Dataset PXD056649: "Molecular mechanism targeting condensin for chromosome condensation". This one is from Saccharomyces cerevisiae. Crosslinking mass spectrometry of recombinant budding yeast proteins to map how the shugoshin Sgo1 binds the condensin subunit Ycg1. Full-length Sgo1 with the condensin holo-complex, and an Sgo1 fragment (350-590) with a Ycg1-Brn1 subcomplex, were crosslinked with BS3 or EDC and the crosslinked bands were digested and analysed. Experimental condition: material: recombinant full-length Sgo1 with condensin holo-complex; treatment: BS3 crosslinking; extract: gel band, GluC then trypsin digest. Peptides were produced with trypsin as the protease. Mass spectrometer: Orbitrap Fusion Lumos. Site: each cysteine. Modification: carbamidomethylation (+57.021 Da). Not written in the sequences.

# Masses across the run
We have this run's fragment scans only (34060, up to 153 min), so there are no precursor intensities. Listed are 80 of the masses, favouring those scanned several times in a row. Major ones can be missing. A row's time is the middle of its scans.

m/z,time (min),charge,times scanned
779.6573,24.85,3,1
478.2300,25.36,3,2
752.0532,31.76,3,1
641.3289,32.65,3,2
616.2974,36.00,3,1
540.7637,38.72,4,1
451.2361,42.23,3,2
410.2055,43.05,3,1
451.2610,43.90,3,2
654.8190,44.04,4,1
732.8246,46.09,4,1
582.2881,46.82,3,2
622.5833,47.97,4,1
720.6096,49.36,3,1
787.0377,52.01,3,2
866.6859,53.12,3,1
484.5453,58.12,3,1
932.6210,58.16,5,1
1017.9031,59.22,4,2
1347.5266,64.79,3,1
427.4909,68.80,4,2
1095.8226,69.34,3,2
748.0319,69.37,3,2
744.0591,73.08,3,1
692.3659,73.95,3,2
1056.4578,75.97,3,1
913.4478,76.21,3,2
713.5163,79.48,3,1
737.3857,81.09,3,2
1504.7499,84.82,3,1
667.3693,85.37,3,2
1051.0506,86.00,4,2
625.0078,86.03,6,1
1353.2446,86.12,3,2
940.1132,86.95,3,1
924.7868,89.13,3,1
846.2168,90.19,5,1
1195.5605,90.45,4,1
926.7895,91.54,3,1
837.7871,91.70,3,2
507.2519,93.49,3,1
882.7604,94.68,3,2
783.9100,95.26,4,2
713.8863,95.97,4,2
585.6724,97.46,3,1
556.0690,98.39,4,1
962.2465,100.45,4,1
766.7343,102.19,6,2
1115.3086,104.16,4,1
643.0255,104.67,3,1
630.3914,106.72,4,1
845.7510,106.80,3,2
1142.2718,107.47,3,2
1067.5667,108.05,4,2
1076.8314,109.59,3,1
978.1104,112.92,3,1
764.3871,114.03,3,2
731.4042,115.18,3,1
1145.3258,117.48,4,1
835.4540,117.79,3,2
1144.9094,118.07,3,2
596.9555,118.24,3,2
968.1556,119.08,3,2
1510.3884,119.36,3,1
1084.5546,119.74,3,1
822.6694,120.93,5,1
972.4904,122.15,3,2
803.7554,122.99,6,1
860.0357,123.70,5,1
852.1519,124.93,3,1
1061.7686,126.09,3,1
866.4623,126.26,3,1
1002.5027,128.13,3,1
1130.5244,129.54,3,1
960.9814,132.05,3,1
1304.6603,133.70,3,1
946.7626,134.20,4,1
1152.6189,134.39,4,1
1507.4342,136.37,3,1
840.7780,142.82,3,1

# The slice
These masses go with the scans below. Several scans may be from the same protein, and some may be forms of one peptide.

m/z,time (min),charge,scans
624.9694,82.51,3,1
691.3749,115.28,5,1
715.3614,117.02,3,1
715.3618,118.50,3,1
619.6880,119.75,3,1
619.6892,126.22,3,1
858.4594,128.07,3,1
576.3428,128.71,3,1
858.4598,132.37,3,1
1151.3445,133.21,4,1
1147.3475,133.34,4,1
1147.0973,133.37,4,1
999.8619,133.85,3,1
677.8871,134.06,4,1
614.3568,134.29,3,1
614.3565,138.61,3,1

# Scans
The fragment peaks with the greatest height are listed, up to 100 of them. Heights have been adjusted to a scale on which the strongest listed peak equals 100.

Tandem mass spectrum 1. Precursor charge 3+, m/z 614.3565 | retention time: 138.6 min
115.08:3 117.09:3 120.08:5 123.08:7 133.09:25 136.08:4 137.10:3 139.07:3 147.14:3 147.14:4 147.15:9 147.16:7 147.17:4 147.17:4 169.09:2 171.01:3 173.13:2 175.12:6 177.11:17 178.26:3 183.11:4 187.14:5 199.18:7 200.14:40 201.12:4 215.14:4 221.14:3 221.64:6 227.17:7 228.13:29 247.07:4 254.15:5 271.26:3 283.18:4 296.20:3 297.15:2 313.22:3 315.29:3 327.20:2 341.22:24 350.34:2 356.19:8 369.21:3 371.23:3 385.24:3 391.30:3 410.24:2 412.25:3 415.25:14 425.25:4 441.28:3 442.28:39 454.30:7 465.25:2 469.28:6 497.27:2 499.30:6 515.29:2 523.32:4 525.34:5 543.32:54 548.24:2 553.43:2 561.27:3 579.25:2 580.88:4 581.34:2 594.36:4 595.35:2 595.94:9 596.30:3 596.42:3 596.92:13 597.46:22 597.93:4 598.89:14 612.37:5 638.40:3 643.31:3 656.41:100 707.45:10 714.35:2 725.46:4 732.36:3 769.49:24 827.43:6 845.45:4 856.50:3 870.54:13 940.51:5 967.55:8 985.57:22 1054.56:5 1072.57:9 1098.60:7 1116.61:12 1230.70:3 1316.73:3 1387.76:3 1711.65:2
Candidate: NILIASLMDTLITPAVR
Confidence: 99%
Peak identities: 656.41 is y6, 543.32 is y5, 200.14 is a2, 442.28 is y4, 228.13 is b2, 769.49 is y7, 341.22 is b3, 985.57 is y9, 870.54 is y8, 1116.61 is y10, 707.45 is b7-H2O, 1072.57 is b10, 967.55 is y9-H2O, 199.18 is IL-CO internal, 227.17 is IL internal, 454.30 is b4, 1098.60 is y10-H2O, 175.12 is y1, 221.64 is y4²⁺, 1054.56 is b10-H2O, 612.37 is b6, 525.34 is b5, 187.14 is TL-CO internal, 425.25 is y4-NH3, 247.07 is MD internal, 183.11 is SL-H2O internal, 201.12 is SL internal, 594.36 is b6-H2O, 725.46 is b7, 215.14 is TL internal, 385.24 is LIAS internal, 1316.73 is y12, 638.40 is y6-H2O, 856.50 is b8, 369.21 is TPAV internal, 313.22 is a3, 1387.76 is y13, 173.13 is SL-CO internal, 595.35 is b6-NH3

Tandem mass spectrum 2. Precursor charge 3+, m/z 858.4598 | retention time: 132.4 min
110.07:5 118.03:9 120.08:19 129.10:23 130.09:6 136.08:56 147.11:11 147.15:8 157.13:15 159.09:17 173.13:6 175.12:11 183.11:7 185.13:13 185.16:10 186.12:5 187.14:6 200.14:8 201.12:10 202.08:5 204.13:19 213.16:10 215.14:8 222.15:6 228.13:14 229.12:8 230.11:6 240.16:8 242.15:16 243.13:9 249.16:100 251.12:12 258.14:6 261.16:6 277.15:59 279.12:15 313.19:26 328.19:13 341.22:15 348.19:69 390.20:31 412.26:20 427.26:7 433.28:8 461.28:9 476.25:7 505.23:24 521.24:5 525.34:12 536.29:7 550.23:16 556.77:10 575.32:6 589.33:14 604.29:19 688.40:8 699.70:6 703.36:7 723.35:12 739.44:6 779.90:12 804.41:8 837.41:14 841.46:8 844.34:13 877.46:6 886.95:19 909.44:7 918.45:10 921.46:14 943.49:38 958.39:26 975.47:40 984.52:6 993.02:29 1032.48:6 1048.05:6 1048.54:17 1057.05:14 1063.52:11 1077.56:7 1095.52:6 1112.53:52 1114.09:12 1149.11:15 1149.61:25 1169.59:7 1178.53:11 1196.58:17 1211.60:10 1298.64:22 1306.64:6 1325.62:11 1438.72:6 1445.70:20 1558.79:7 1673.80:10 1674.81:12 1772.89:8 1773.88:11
Candidate: YIALQVIVDIFSVHGNTVVDGEGK
Confidence: 99%
Peak identities: 249.16 is a2, 348.19 is b3, 277.15 is b2, 136.08 is imm. Y, 1112.53 is y11, 975.47 is y10, 943.49 is y18²⁺, 390.20 is y4, 993.02 is y19²⁺, 313.19 is ALQ internal, 1149.61 is y22²⁺ iso1, 505.23 is y5, 129.10 is y1-H2O, 1298.64 is y13, 1445.70 is y14, 412.26 is ALQV internal, 604.29 is y6, 204.13 is y2, 886.95 is y17²⁺, 120.08 is imm. F, 1048.54 is y20-NH3²⁺, 242.15 is LQ internal, 1149.11 is y22²⁺, 157.13 is IA-CO internal, 341.22 is LQV internal, 589.33 is b5, 1057.05 is y20²⁺, 228.13 is QV internal, 837.41 is y16²⁺, 185.13 is IA internal, 328.19 is IVD internal, 723.35 is y14²⁺, 779.90 is y15²⁺, 1674.81 is y16 iso1, 147.11 is y1, 1773.88 is y17 iso1, 918.45 is y9, 213.16 is VI internal, 1211.60 is y12, 556.77 is y11²⁺, 201.12 is TV internal, 1673.80 is y16, 185.16 is VI-CO internal, 461.28 is b4, 200.14 is QV-CO internal, 688.40 is b6, 433.28 is a4, 1772.89 is y17, 229.12 is DI internal, 804.41 is y8, 1558.79 is y15, 183.11 is TV-H2O internal, 427.26 is VIVD internal, 703.36 is y7, 984.52 is y19-NH3²⁺, 261.16 is IF internal, 173.13 is TV-CO internal, 130.09 is y1-NH3, 1048.05 is y20-H2O²⁺, 186.12 is y2-H2O, 110.07 is imm. H

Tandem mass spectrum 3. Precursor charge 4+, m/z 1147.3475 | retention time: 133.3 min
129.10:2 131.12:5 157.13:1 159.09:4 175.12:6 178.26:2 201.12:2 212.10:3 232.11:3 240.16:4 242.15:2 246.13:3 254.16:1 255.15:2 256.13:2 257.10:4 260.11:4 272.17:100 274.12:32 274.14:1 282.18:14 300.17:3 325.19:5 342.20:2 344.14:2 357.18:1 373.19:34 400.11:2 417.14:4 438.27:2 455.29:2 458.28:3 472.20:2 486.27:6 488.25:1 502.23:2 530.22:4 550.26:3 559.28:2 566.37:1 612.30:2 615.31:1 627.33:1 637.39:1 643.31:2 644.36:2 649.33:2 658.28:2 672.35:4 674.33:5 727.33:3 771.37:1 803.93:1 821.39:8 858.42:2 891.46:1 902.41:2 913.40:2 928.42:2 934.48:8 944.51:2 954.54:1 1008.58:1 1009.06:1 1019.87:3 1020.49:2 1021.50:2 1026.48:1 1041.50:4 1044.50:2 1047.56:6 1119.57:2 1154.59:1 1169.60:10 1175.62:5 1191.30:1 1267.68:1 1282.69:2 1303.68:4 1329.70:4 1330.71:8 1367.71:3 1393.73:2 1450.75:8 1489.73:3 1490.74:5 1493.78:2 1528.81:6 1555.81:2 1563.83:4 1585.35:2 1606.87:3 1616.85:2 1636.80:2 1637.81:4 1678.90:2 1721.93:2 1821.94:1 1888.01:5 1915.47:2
Candidate: LCVLWDDLQSSVIPEVDREAMLKPNIIFQQLLFWTDPR picked at isotope +1
Confidence: 98%
Peak identities: 272.17 is y2, 373.19 is b3, 274.12 is b2, 821.39 is y6, 1450.75 is y11, 934.48 is y7, 486.27 is b4, 175.12 is y1, 1047.56 is y8, 1528.81 is y25²⁺, 674.33 is y5, 1175.62 is y9, 325.19 is PNI internal, 1888.01 is y15, 1303.68 is y10, 417.14 is WDD internal, 1563.83 is y12, 260.11 is CV internal, 159.09 is imm. W, 672.35 is b5, 530.22 is LWDD internal, 246.13 is a2, 300.17 is LW internal, 232.11 is CV-CO internal, 212.10 is PN internal, 458.28 is a4, 255.15 is y2-NH3, 644.36 is a5, 438.27 is PNII internal, 1721.93 is y29²⁺, 242.15 is LQ internal, 902.41 is b7, 472.20 is DDLQ internal, 1585.35 is y26²⁺, 344.14 is DDL internal, 944.51 is y15²⁺, 256.13 is SSV-H2O internal, 254.16 is y2-H2O, 274.14 is SSV internal, 488.25 is y4, 357.18 is DLQ internal

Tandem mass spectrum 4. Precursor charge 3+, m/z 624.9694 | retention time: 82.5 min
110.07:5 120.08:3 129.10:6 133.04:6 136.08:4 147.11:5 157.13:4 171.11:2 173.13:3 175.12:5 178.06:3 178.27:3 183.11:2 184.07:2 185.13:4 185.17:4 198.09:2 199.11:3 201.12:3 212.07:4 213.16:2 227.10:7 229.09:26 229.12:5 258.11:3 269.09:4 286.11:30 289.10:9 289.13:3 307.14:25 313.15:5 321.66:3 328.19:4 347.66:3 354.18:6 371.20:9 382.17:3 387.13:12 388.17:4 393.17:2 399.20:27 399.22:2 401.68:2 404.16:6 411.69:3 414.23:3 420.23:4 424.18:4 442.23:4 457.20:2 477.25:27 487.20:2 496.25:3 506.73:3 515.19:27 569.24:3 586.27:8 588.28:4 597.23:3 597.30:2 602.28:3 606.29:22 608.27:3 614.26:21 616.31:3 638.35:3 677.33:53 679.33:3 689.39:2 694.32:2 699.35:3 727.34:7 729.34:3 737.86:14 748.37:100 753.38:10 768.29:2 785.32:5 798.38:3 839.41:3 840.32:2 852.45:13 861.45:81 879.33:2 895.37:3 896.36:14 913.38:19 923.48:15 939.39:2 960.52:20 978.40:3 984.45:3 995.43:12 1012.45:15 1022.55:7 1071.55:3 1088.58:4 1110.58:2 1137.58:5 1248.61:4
Candidate: NNGLPECQVIAAEGLCK
Confidence: 99%
Peak identities: 748.37 is y7, 861.45 is y8, 677.33 is y6, 286.11 is b3, 515.19 is PECQ internal, 477.25 is y4, 399.20 is b4, 229.09 is b2, 307.14 is y2, 606.29 is y5, 614.26 is PECQV internal, 960.52 is y9, 913.38 is b8, 1012.45 is b9, 737.86 is y13²⁺, 896.36 is b8-NH3, 995.43 is b9-NH3, 387.13 is PEC internal, 371.20 is a4, 289.10 is CQ internal, 227.10 is PE internal, 727.34 is PECQVI internal, 133.04 is imm. C(cam), 129.10 is y1-H2O, 785.32 is b7, 147.11 is y1, 588.28 is y5-H2O, 1088.58 is y10, 185.17 is VI-CO internal, 212.07 is b2-NH3, 388.17 is CQV internal, 420.23 is y3, 185.13 is IA internal, 269.09 is b3-NH3, 1248.61 is y11, 157.13 is IA-CO internal, 199.11 is PE-CO internal, 608.27 is b6-NH3, 729.34 is y13-NH3²⁺, 289.13 is y2-H2O, 895.37 is b8-H2O, 1071.55 is y10-NH3, 382.17 is b4-NH3, 496.25 is b5, 258.11 is AEG internal, 984.45 is a9, 213.16 is VI internal, 768.29 is b7-NH3, 171.11 is GL internal

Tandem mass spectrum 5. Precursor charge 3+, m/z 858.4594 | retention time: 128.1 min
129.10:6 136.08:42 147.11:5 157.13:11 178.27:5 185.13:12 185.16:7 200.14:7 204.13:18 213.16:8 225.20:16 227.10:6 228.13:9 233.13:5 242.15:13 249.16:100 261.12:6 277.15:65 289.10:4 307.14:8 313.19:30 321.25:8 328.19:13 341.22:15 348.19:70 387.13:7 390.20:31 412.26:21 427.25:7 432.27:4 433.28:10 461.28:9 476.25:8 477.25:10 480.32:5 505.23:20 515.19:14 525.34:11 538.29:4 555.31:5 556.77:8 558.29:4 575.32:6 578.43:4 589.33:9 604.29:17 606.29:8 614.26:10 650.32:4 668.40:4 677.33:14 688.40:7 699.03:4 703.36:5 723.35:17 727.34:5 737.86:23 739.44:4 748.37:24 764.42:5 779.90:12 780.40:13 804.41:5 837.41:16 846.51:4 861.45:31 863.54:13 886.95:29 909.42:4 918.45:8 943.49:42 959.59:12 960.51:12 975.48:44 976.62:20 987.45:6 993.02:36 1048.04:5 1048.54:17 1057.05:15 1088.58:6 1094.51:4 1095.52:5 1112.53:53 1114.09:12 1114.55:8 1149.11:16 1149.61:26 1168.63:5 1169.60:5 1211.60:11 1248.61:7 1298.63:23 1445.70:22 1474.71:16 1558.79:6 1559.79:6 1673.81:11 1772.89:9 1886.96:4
The same precursor as scan 2, but 4 min earlier. Shared peaks include scan 2's y16, y16²⁺, y17, y17²⁺, y18²⁺, y19²⁺, y20²⁺ and y22²⁺.
Candidate: YIALQVIVDIFSVHGNTVVDGEGK
Confidence: 99%
Peak identities: 249.16 is a2, 348.19 is b3, 277.15 is b2, 1112.53 is y11, 975.48 is y10, 136.08 is imm. Y, 943.49 is y18²⁺, 993.02 is y19²⁺, 390.20 is y4, 313.19 is ALQ internal, 886.95 is y17²⁺, 1149.61 is y22²⁺ iso1, 1298.63 is y13, 1445.70 is y14, 412.26 is ALQV internal, 505.23 is y5, 204.13 is y2, 723.35 is y14²⁺, 1048.54 is y20-NH3²⁺, 604.29 is y6, 837.41 is y16²⁺, 1149.11 is y22²⁺, 1057.05 is y20²⁺, 341.22 is LQV internal, 780.40 is y15²⁺ iso1, 328.19 is IVD internal, 242.15 is LQ internal, 779.90 is y15²⁺, 185.13 is IA internal, 1673.81 is y16, 1211.60 is y12, 157.13 is IA-CO internal, 433.28 is a4, 228.13 is QV internal, 1772.89 is y17, 589.33 is b5, 461.28 is b4, 556.77 is y11²⁺, 918.45 is y9, 213.16 is VI internal, 688.40 is b6, 200.14 is QV-CO internal, 185.16 is VI-CO internal, 427.25 is VIVD internal, 1559.79 is y15 iso1, 1558.79 is y15, 129.10 is y1-H2O, 703.36 is y7, 804.41 is y8, 1048.04 is y20-H2O²⁺, 147.11 is y1, 1095.52 is y11-H2O iso1, 1094.51 is y11-H2O

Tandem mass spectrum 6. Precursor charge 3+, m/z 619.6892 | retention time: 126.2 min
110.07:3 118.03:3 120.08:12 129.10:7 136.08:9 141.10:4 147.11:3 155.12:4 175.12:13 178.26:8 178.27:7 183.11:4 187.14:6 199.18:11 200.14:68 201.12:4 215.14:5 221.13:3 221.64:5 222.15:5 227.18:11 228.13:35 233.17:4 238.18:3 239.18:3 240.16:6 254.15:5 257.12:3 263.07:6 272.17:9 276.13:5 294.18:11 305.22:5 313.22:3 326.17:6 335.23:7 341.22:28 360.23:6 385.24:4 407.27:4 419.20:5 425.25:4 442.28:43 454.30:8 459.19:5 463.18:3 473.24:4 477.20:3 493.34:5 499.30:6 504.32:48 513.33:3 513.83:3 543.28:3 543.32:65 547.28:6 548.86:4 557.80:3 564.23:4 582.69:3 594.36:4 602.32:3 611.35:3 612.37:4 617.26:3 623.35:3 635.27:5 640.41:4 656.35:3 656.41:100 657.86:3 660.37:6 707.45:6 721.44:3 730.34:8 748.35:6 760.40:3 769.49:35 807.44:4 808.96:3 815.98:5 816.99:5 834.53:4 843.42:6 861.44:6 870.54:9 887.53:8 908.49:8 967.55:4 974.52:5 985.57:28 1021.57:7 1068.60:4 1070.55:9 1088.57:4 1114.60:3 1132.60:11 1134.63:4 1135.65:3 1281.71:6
Against scan 1, the neutral mass is about 16.00 Da heavier. Shared peaks include scan 1's y1, y4, y4²⁺, y5, y6, y7, y8 and y9. Shifted by that mass: scan 1's b10 to 1088.57, y10 to 1132.60.
Candidate: NILIASLM(ox)DTLITPAVR
Confidence: 99%
Peak identities: 656.41 is y6, 200.14 is a2, 543.32 is y5, 442.28 is y4, 769.49 is y7, 228.13 is b2, 985.57 is y9, 341.22 is b3, 175.12 is y1, 1132.60 is y10, 199.18 is IL-CO internal, 227.18 is IL internal, 870.54 is y8, 1070.55 is b10-H2O, 454.30 is b4, 187.14 is TL-CO internal, 263.07 is M(ox)D internal, 707.45 is b7-H2O, 221.64 is y4²⁺, 419.20 is ASLM(ox) internal, 215.14 is TL internal, 1088.57 is b10, 612.37 is b6, 967.55 is y9-H2O, 385.24 is LIAS internal, 183.11 is SL-H2O internal, 201.12 is SL internal, 594.36 is b6-H2O, 425.25 is y4-NH3, 1068.60 is y10-CH4SO, 623.35 is y11²⁺, 477.20 is LM(ox)DT internal, 657.86 is y12-H2O²⁺, 557.80 is y10-H2O²⁺, 313.22 is a3, 463.18 is SLM(ox)D internal

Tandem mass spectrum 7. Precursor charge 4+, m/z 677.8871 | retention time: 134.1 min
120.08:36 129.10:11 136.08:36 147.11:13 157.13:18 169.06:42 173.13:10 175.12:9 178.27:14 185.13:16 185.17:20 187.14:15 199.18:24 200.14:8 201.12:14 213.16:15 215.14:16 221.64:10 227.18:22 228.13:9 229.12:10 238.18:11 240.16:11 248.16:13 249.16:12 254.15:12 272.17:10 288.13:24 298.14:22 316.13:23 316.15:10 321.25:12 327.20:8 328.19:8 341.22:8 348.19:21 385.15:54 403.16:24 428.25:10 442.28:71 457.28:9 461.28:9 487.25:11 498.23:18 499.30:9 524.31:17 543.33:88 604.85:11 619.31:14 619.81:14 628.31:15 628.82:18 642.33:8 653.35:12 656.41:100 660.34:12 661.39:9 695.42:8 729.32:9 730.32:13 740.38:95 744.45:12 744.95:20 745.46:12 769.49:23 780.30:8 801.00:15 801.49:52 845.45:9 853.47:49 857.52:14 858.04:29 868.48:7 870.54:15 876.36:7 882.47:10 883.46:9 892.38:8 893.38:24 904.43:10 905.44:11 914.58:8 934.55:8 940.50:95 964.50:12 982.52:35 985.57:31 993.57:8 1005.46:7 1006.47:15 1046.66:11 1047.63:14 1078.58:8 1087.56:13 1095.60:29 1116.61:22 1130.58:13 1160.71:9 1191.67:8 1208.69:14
Against scan 1, this peptide measures about 867.47 Da heavier. Recurring here: scan 1's y4, y4²⁺, y5, y6, y7, y8, y9 and y10. Shifted by that mass: scan 1's b2 to 1095.60 (b10 here), b3 to 1208.69 (b11 here).
Candidate: LVNTPLTENILIASLMDTLITPAVR
Confidence: 99%
Peak identities: 656.41 is y6, 543.33 is y5, 442.28 is y4, 982.52 is b9, 985.57 is y9, 1095.60 is b10, 769.49 is y7, 1116.61 is y10, 185.17 is a2, 870.54 is y8, 213.16 is b2, 1208.69 is b11, 964.50 is b9-H2O, 221.64 is y4²⁺, 428.25 is b4, 175.12 is y1, 341.22 is NIL internal, 327.20 is b3, 1191.67 is y22²⁺, 1078.58 is b10-NH3, 868.48 is b8

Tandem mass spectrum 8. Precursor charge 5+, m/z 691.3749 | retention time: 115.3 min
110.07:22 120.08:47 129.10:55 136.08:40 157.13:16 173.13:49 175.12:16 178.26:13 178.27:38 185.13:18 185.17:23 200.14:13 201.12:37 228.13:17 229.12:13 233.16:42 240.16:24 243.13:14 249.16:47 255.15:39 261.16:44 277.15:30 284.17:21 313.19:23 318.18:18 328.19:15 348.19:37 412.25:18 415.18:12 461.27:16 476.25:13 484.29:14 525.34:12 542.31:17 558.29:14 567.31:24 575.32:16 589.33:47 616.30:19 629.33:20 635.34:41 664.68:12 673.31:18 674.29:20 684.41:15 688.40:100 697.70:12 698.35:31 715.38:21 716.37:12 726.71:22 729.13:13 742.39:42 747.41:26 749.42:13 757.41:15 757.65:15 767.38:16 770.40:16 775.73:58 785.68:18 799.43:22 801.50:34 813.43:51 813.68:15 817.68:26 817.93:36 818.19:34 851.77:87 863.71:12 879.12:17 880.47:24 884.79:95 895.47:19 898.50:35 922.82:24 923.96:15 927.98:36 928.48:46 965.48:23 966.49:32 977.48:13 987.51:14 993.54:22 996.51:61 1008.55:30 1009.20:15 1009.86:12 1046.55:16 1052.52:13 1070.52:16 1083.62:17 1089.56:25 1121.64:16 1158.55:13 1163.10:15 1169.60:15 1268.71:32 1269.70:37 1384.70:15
Compared with scan 2, this peptide measures about 879.48 Da heavier. Shared peaks include that scan's b2, b3, b4, b5 and b6. Shifted by that mass, divided by the ion's charge: that scan's y2 to 1083.62 (y10 here), y5 to 1384.70 (y13 here), y11²⁺ to 996.51 (y19²⁺ here), y14²⁺ to 1163.10 (y22²⁺ here).
Candidate: YIALQVIVDIFSVHGNTVVDGEGKVDSISLHK
Confidence: 99%
Peak identities: 688.40 is b6, 884.79 is y25³⁺, 851.77 is y24³⁺, 996.51 is y19²⁺, 775.73 is y22³⁺, 129.10 is y1-H2O, 813.43 is y23³⁺, 173.13 is TV-CO internal, 120.08 is imm. F, 249.16 is a2, 589.33 is b5, 928.48 is y18²⁺ iso1, 261.16 is IF internal, 742.39 is y14²⁺, 233.16 is IF-CO internal, 635.34 is y12²⁺, 136.08 is imm. Y, 201.12 is TV internal, 348.19 is b3, 927.98 is y18²⁺, 898.50 is y8, 277.15 is b2, 1089.56 is y21²⁺, 313.19 is ALQ internal, 726.71 is y21³⁺, 110.07 is imm. H, 799.43 is y7, 284.17 is y2, 412.25 is ALQV internal, 185.13 is IA internal, 228.13 is QV internal, 1083.62 is y10, 542.31 is y10²⁺, 461.27 is b4, 157.13 is IA-CO internal, 1384.70 is y13, 684.41 is y6, 1163.10 is y22²⁺, 328.19 is IVD internal, 987.51 is y19-H2O²⁺, 484.29 is y4, 200.14 is QV-CO internal, 229.12 is DI internal, 697.70 is y20³⁺, 664.68 is y19³⁺

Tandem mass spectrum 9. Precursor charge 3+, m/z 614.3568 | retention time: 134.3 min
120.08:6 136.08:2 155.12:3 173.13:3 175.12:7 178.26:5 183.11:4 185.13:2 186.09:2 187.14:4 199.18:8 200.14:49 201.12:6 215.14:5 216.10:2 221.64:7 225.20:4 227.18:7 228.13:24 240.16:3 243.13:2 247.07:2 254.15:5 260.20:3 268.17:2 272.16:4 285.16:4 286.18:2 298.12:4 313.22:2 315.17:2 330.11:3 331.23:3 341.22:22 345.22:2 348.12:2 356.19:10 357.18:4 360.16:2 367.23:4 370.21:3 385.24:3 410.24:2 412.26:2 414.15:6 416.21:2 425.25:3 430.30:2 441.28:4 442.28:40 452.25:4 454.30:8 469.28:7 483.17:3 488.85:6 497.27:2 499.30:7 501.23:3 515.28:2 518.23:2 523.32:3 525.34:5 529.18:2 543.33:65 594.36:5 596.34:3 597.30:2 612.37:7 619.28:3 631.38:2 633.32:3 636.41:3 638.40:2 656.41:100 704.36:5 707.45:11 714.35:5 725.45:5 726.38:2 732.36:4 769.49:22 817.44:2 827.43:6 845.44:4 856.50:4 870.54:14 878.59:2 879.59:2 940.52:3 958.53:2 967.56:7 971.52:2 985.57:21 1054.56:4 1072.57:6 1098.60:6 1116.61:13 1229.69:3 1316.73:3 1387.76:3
Same precursor as scan 1, but 4 min earlier. The peaks in common include that scan's y5, y6, y7, y8, y9, y10, y12 and y13.
Candidate: NILIASLMDTLITPAVR
Confidence: 99%
Peak identities: 656.41 is y6, 543.33 is y5, 200.14 is a2, 442.28 is y4, 228.13 is b2, 341.22 is b3, 769.49 is y7, 985.57 is y9, 870.54 is y8, 1116.61 is y10, 707.45 is b7-H2O, 199.18 is IL-CO internal, 454.30 is b4, 221.64 is y4²⁺, 967.56 is y9-H2O, 175.12 is y1, 612.37 is b6, 227.18 is IL internal, 1072.57 is b10, 1098.60 is y10-H2O, 201.12 is SL internal, 594.36 is b6-H2O, 254.15 is IAS-H2O internal, 725.45 is b7, 525.34 is b5, 215.14 is TL internal, 1054.56 is b10-H2O, 272.16 is IAS internal, 183.11 is SL-H2O internal, 856.50 is b8, 187.14 is TL-CO internal, 173.13 is SL-CO internal, 425.25 is y4-NH3, 385.24 is LIAS internal, 1316.73 is y12, 1387.76 is y13, 1229.69 is y11, 330.11 is MDT-H2O internal, 971.52 is b9, 247.07 is MD internal, 348.12 is MDT internal, 268.17 is PAV internal, 185.13 is IA internal, 313.22 is a3, 360.16 is LMD internal, 345.22 is y3, 638.40 is y6-H2O

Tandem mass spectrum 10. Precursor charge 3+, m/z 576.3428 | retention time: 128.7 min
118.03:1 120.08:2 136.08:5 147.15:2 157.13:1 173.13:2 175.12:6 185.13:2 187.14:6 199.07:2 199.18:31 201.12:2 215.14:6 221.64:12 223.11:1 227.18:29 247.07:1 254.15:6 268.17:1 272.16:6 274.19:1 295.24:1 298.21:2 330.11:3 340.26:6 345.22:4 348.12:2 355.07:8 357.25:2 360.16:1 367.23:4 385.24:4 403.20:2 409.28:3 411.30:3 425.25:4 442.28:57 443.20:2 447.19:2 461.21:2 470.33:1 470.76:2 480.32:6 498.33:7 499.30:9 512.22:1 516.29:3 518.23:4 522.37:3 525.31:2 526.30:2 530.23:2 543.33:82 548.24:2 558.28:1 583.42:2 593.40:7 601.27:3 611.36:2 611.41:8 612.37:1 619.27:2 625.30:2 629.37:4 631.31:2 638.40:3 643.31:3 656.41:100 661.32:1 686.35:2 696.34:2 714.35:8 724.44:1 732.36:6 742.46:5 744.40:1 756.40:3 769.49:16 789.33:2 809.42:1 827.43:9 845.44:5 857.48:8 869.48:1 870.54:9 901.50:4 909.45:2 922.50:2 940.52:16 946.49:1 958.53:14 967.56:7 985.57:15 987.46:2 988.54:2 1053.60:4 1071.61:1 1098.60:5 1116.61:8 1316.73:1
Relative to scan 1, this peptide measures about 114.04 Da lighter. The peaks in common include that scan's y4²⁺, y5, y6, y7, y8, y9, y10 and y12. Moved by the same mass: that scan's b3 to 227.18 (b2 here), b4 to 340.26 (b3 here), b5 to 411.30 (b4 here), b6 to 498.33 (b5 here), b7 to 611.41 (b6 here).
Candidate: ILIASLMDTLITPAVR
Confidence: 99%
Peak identities: 656.41 is y6, 543.33 is y5, 442.28 is y4, 199.18 is a2, 227.18 is b2, 769.49 is y7, 940.52 is b9-H2O, 985.57 is y9, 958.53 is b9, 221.64 is y4²⁺, 870.54 is y8, 611.41 is b6, 857.48 is b8, 1116.61 is y10, 967.56 is y9-H2O, 498.33 is b5, 593.40 is b6-H2O, 480.32 is b5-H2O, 340.26 is b3, 272.16 is y5²⁺, 175.12 is y1, 215.14 is TL internal, 187.14 is TL-CO internal, 742.46 is b7, 1098.60 is y10-H2O, 425.25 is y4-NH3, 385.24 is LIAS internal, 1053.60 is b10-H2O, 345.22 is y3, 411.30 is b4, 638.40 is y6-H2O, 330.11 is MDT-H2O internal, 185.13 is IA internal, 201.12 is SL internal, 173.13 is SL-CO internal, 298.21 is LIA internal, 525.31 is y5-H2O, 447.19 is SLMD internal, 403.20 is ASLM internal, 461.21 is LMDT internal, 526.30 is y5-NH3, 583.42 is a6, 348.12 is MDT internal, 247.07 is MD internal, 1071.61 is b10, 274.19 is y2, 360.16 is LMD internal, 1316.73 is y12, 724.44 is b7-H2O, 470.33 is a5, 157.13 is IA-CO internal, 268.17 is PAV internal

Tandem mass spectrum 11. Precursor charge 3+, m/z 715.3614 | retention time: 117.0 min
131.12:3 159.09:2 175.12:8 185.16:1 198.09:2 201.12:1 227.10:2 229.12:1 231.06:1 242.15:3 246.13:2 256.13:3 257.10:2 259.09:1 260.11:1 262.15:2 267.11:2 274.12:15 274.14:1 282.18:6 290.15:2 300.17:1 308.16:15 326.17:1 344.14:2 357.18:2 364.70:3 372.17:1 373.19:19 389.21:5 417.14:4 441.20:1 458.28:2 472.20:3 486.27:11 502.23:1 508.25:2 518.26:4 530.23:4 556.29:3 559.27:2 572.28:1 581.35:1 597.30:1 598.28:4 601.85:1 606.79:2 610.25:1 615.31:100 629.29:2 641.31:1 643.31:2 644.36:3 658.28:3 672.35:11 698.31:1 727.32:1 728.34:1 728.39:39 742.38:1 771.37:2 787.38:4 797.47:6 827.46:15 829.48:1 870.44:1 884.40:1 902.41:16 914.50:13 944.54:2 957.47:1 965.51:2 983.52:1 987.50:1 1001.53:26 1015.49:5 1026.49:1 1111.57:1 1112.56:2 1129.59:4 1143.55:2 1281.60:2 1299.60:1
Candidate: LCVLWDDLQSSVIPEVDR
Confidence: 99%
Peak identities: 615.31 is y5, 728.39 is y6, 1001.53 is y9, 373.19 is b3, 902.41 is b7, 827.46 is y7, 308.16 is y5²⁺, 274.12 is b2, 914.50 is y8, 486.27 is b4, 672.35 is b5, 175.12 is y1, 389.21 is y3, 1015.49 is b8, 518.26 is y4, 530.23 is LWDD internal, 1129.59 is y10, 598.28 is y5-NH3, 417.14 is WDD internal, 787.38 is b6, 556.29 is y10-H2O²⁺, 364.70 is y6²⁺, 472.20 is DDLQ internal, 644.36 is a5, 242.15 is LQ internal, 256.13 is SSV-H2O internal, 1143.55 is b9, 458.28 is a4, 559.27 is CVLW internal, 344.14 is DDL internal, 1112.56 is y10-NH3, 159.09 is imm. W, 246.13 is a2, 357.18 is DLQ internal, 227.10 is PE internal, 290.15 is y2, 201.12 is DL-CO internal, 884.40 is b7-H2O, 300.17 is LW internal, 983.52 is y9-H2O, 274.14 is SSV internal, 231.06 is DD internal, 260.11 is CV internal, 1299.60 is b11-H2O, 326.17 is PEV internal, 441.20 is PEVD internal, 597.30 is y5-H2O, 1111.57 is y10-H2O, 229.12 is DL internal, 987.50 is a8

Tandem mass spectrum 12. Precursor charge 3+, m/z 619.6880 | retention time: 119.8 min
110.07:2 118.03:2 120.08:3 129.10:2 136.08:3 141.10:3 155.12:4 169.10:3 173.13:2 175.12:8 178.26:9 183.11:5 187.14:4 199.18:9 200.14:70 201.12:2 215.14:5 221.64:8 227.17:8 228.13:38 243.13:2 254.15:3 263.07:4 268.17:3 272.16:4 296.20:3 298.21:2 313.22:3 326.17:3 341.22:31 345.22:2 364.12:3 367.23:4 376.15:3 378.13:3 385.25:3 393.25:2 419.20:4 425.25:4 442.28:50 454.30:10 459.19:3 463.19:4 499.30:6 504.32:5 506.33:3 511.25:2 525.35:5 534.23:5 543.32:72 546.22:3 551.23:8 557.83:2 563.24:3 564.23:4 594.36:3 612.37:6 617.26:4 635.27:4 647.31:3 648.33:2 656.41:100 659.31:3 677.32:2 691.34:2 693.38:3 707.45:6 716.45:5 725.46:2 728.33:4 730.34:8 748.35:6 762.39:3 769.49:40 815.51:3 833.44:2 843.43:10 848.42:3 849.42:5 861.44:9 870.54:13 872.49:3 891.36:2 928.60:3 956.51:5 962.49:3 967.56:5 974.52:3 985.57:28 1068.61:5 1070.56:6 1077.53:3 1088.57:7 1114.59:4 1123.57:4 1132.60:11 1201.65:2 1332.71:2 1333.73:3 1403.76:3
Same precursor as scan 6, but 6 min earlier. Shared peaks include scan 6's y4, y4²⁺, y5, y6, y7, y8, y9 and y10.
Candidate: NILIASLM(ox)DTLITPAVR
Confidence: 99%
Peak identities: 656.41 is y6, 543.32 is y5, 200.14 is a2, 442.28 is y4, 769.49 is y7, 228.13 is b2, 341.22 is b3, 985.57 is y9, 870.54 is y8, 1132.60 is y10, 454.30 is b4, 199.18 is IL-CO internal, 227.17 is IL internal, 221.64 is y4²⁺, 175.12 is y1, 1088.57 is b10, 1070.56 is b10-H2O, 612.37 is b6, 707.45 is b7-H2O, 1068.61 is y10-CH4SO, 183.11 is SL-H2O internal, 967.56 is y9-H2O, 215.14 is TL internal, 463.19 is SLM(ox)D internal, 425.25 is y4-NH3, 187.14 is TL-CO internal, 263.07 is M(ox)D internal, 272.16 is IAS internal, 1114.59 is y10-H2O, 419.20 is ASLM(ox) internal, 141.10 is PA-CO internal, 313.22 is a3, 254.15 is IAS-H2O internal, 385.25 is LIAS internal, 1333.73 is y12 iso1, 376.15 is LM(ox)D internal, 1403.76 is y13, 268.17 is PAV internal, 594.36 is b6-H2O, 693.38 is y13-H2O²⁺, 364.12 is M(ox)DT internal, 872.49 is b8, 169.10 is PA internal, 345.22 is y3, 201.12 is SL internal, 1332.71 is y12, 173.13 is SL-CO internal, 298.21 is LIA internal, 725.46 is b7, 1201.65 is b11

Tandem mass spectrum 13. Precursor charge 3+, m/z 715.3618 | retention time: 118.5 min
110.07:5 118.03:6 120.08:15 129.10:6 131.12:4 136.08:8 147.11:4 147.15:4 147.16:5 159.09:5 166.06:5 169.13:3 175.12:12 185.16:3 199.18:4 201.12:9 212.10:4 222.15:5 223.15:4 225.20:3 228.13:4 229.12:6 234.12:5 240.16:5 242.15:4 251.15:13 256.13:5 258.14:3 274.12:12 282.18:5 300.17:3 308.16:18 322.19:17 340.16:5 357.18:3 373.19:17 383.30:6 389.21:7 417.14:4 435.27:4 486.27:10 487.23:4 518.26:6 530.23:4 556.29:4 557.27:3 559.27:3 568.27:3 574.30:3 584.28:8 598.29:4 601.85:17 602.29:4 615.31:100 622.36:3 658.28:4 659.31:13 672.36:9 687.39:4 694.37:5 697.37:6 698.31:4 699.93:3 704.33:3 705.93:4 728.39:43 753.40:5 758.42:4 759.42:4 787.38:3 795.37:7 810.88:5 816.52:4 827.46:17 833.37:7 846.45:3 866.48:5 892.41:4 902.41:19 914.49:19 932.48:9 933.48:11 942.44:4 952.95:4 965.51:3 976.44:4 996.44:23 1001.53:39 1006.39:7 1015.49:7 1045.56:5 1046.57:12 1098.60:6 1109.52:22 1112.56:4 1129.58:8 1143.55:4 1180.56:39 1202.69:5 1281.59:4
Same precursor as scan 11. Shared peaks include that scan's y4, y5, y5²⁺, y6, y7, y8, y9 and y10.
Candidate: LCVLWDDLQSSVIPEVDR
Confidence: 99%
Peak identities: 615.31 is y5, 728.39 is y6, 1001.53 is y9, 902.41 is b7, 914.49 is y8, 308.16 is y5²⁺, 827.46 is y7, 373.19 is b3, 274.12 is b2, 175.12 is y1, 486.27 is b4, 201.12 is DL-CO internal, 672.36 is b5, 1129.58 is y10, 1015.49 is b8, 389.21 is y3, 518.26 is y4, 229.12 is DL internal, 159.09 is imm. W, 556.29 is y10-H2O²⁺, 242.15 is LQ internal, 598.29 is y5-NH3, 530.23 is LWDD internal, 1112.56 is y10-NH3, 1143.55 is b9, 417.14 is WDD internal, 357.18 is DLQ internal, 559.27 is CVLW internal, 300.17 is LW internal, 787.38 is b6

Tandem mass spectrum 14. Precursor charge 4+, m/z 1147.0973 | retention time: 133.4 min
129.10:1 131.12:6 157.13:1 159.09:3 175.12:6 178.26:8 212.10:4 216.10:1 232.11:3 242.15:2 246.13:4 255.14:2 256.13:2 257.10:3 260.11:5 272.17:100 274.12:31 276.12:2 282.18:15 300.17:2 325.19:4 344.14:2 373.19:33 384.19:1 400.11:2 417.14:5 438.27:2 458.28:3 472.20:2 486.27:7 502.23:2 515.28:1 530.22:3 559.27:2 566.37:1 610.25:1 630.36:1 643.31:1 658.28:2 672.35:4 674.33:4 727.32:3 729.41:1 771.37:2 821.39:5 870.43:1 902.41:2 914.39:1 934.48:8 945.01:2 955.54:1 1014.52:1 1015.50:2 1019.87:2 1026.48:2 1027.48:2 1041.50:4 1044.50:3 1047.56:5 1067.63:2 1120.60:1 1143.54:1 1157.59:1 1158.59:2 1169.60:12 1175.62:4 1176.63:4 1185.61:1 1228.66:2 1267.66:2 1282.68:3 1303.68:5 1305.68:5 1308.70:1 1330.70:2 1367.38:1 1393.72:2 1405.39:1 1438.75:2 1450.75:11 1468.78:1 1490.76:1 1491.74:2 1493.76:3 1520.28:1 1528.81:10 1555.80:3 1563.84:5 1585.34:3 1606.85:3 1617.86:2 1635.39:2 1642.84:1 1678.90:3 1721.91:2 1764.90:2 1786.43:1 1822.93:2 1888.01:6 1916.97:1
Compared with scan 13, the neutral mass is about 2441.30 Da heavier. The peaks in common include that scan's b2, b3, b4, b5, b7, b8, b9 and y1. Moved by the same mass, divided by the ion's charge: that scan's y5²⁺ to 1528.81 (y25²⁺ here).
Candidate: LCVLWDDLQSSVIPEVDREAMLKPNIIFQQLLFWTDPR
Confidence: 99%
Peak identities: 272.17 is y2, 373.19 is b3, 274.12 is b2, 1450.75 is y11, 1528.81 is y25²⁺, 934.48 is y7, 486.27 is b4, 1888.01 is y15, 175.12 is y1, 1563.84 is y12, 1047.56 is y8, 417.14 is WDD internal, 821.39 is y6, 1303.68 is y10, 260.11 is CV internal, 325.19 is PNI internal, 1176.63 is y9 iso1, 674.33 is y5, 1175.62 is y9, 246.13 is a2, 672.35 is b5, 212.10 is PN internal, 530.22 is LWDD internal, 159.09 is imm. W, 1585.34 is y26²⁺, 458.28 is a4, 232.11 is CV-CO internal, 255.14 is y2-NH3, 438.27 is PNII internal, 242.15 is LQ internal, 1228.66 is y31³⁺, 472.20 is DDLQ internal, 300.17 is LW internal, 1721.91 is y29²⁺, 1438.75 is b36³⁺, 344.14 is DDL internal, 559.27 is CVLW internal, 902.41 is b7, 1158.59 is y9-NH3, 1015.50 is b8, 1367.38 is y34³⁺, 1143.54 is b9, 515.28 is y8-H2O²⁺, 1308.70 is y21²⁺, 1520.28 is y25-NH3²⁺, 216.10 is QS internal

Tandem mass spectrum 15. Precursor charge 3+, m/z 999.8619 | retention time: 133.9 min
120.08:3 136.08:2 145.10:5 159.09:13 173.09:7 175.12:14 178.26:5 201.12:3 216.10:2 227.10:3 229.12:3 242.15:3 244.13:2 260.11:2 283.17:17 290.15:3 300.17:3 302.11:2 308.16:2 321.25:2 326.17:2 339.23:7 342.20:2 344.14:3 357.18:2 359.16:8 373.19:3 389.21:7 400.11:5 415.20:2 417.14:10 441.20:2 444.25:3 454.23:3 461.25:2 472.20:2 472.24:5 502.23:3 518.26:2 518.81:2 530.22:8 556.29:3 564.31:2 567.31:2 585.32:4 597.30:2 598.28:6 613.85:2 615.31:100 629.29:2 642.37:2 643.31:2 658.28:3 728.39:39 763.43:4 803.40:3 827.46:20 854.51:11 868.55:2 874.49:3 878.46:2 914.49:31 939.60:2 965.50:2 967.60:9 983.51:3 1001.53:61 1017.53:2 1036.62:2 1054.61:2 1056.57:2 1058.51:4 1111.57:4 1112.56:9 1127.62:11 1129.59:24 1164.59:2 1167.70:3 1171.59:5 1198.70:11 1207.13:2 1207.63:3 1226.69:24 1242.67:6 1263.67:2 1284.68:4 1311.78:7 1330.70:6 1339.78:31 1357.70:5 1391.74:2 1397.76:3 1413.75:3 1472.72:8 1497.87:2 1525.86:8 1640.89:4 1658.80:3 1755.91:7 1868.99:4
Against scan 13, the neutral mass is about 853.50 Da heavier. Recurring here: scan 13's y4, y5, y5²⁺, y6, y7, y8, y9 and y10. Moved by the same mass: that scan's b2 to 1127.62 (b10 here), b3 to 1226.69 (b11 here), b4 to 1339.78 (b12 here), b5 to 1525.86 (b13 here), b6 to 1640.89 (b14 here).
Candidate: TAADILLRLCVLWDDLQSSVIPEVDR
Confidence: 99%
Peak identities: 615.31 is y5, 1001.53 is y9, 728.39 is y6, 1339.78 is b12, 914.49 is y8, 1129.59 is y10, 1226.69 is b11, 827.46 is y7, 175.12 is y1, 159.09 is imm. W, 1127.62 is b10, 854.51 is b8, 1198.70 is a11, 417.14 is WDD internal, 967.60 is b9, 1112.56 is y10-NH3, 359.16 is b4, 1525.86 is b13, 530.22 is LWDD internal, 1472.72 is y13, 1755.91 is b15, 389.21 is y3, 1311.78 is a12, 173.09 is b2, 598.28 is y5-NH3, 1242.67 is y11, 1357.70 is y12, 472.24 is b5, 145.10 is a2, 1640.89 is b14, 1868.99 is b16, 1111.57 is y10-H2O, 585.32 is b6, 763.43 is b13²⁺, 983.51 is y9-H2O, 1207.63 is y20²⁺ iso1, 290.15 is y2, 300.17 is LW internal, 373.19 is LCV internal, 201.12 is DI-CO internal, 556.29 is y10-H2O²⁺, 454.23 is b5-H2O, 242.15 is LQ internal, 344.14 is DDL internal, 444.25 is a5, 227.10 is PE internal, 1658.80 is y14, 229.12 is DI internal, 878.46 is b15²⁺, 342.20 is DIL internal, 216.10 is QS internal, 1263.67 is y21²⁺, 567.31 is b6-H2O, 939.60 is a9, 357.18 is DLQ internal, 441.20 is PEVD internal, 326.17 is PEV internal, 597.30 is y5-H2O, 1497.87 is a13, 302.11 is WD internal, 518.26 is y4, 244.13 is b3, 415.20 is LWD internal, 1207.13 is y20²⁺, 613.85 is b11²⁺, 564.31 is b10²⁺, 260.11 is CV internal, 472.20 is DDLQ internal, 308.16 is y5²⁺

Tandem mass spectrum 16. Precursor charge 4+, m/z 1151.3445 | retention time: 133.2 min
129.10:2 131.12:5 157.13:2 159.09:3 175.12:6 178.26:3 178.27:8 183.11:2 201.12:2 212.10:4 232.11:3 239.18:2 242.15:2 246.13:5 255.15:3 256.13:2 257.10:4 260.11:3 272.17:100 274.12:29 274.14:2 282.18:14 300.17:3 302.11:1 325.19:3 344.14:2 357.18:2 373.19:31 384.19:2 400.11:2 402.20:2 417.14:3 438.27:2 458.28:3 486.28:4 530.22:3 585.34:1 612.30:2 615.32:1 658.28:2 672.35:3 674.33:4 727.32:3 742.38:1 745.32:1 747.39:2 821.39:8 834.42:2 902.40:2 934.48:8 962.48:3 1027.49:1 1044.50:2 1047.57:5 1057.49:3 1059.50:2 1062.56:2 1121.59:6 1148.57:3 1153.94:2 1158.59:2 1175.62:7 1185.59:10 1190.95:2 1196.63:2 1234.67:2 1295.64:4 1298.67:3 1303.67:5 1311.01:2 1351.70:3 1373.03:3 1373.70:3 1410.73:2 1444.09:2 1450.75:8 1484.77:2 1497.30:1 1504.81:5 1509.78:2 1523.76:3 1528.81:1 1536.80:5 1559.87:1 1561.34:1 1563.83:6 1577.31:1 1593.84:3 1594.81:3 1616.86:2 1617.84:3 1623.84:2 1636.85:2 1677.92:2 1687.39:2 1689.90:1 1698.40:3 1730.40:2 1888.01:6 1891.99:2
Candidate: LCVLWDDLQSSVIPEVDREAM(ox)LKPNIIFQQLLFWTDPR picked at isotope +1
Confidence: 90%
Peak identities: 272.17 is y2, 373.19 is b3, 274.12 is b2, 1450.75 is y11, 821.39 is y6, 934.48 is y7, 1175.62 is y9, 1888.01 is y15, 175.12 is y1, 1563.83 is y12, 1536.80 is y25²⁺, 1047.57 is y8, 1504.81 is y25-CH4SO²⁺, 1303.67 is y10, 246.13 is a2, 674.33 is y5, 486.28 is b4, 212.10 is PN internal, 530.22 is LWDD internal, 159.09 is imm. W, 325.19 is PNI internal, 260.11 is CV internal, 417.14 is WDD internal, 300.17 is LW internal, 232.11 is CV-CO internal, 458.28 is a4, 672.35 is b5, 255.15 is y2-NH3, 242.15 is LQ internal, 438.27 is PNII internal, 357.18 is DLQ internal, 274.14 is SSV internal, 344.14 is DDL internal, 256.13 is SSV-H2O internal, 1158.59 is y9-NH3, 902.40 is b7, 1062.56 is y26³⁺, 402.20 is y6-H2O²⁺, 585.34 is PNIIF internal, 302.11 is WD internal

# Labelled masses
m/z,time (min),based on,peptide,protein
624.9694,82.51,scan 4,NNGLPECQVIAAEGLCK,YCG1
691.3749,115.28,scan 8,YIALQVIVDIFSVHGNTVVDGEGKVDSISLHK,YCG1
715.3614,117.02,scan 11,LCVLWDDLQSSVIPEVDR,YCG1
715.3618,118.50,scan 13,LCVLWDDLQSSVIPEVDR,YCG1
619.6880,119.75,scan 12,NILIASLM(ox)DTLITPAVR,YCG1
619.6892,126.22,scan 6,NILIASLM(ox)DTLITPAVR,YCG1
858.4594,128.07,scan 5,YIALQVIVDIFSVHGNTVVDGEGK,YCG1
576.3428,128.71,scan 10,ILIASLMDTLITPAVR,YCG1
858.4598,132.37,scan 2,YIALQVIVDIFSVHGNTVVDGEGK,YCG1
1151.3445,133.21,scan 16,LCVLWDDLQSSVIPEVDREAM(ox)LKPNIIFQQLLFWTDPR picked at isotope +1,YCG1
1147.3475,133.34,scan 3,LCVLWDDLQSSVIPEVDREAMLKPNIIFQQLLFWTDPR picked at isotope +1,YCG1
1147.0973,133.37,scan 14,LCVLWDDLQSSVIPEVDREAMLKPNIIFQQLLFWTDPR,YCG1
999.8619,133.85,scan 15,TAADILLRLCVLWDDLQSSVIPEVDR,YCG1
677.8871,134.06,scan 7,LVNTPLTENILIASLMDTLITPAVR,YCG1
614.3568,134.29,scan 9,NILIASLMDTLITPAVR,YCG1
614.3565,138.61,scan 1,NILIASLMDTLITPAVR,YCG1

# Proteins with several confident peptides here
- Scans 1, 2, 3, 4, 5, 6, 7, 8, 9, 10, 11, 12, 13, 14, 15 and 16: 9 peptides of Condensin complex subunit 3 (YCG1, Q06680). These scans cover residues 588-612, 657-688, 696-712 and 768-813 of its 1035 residues.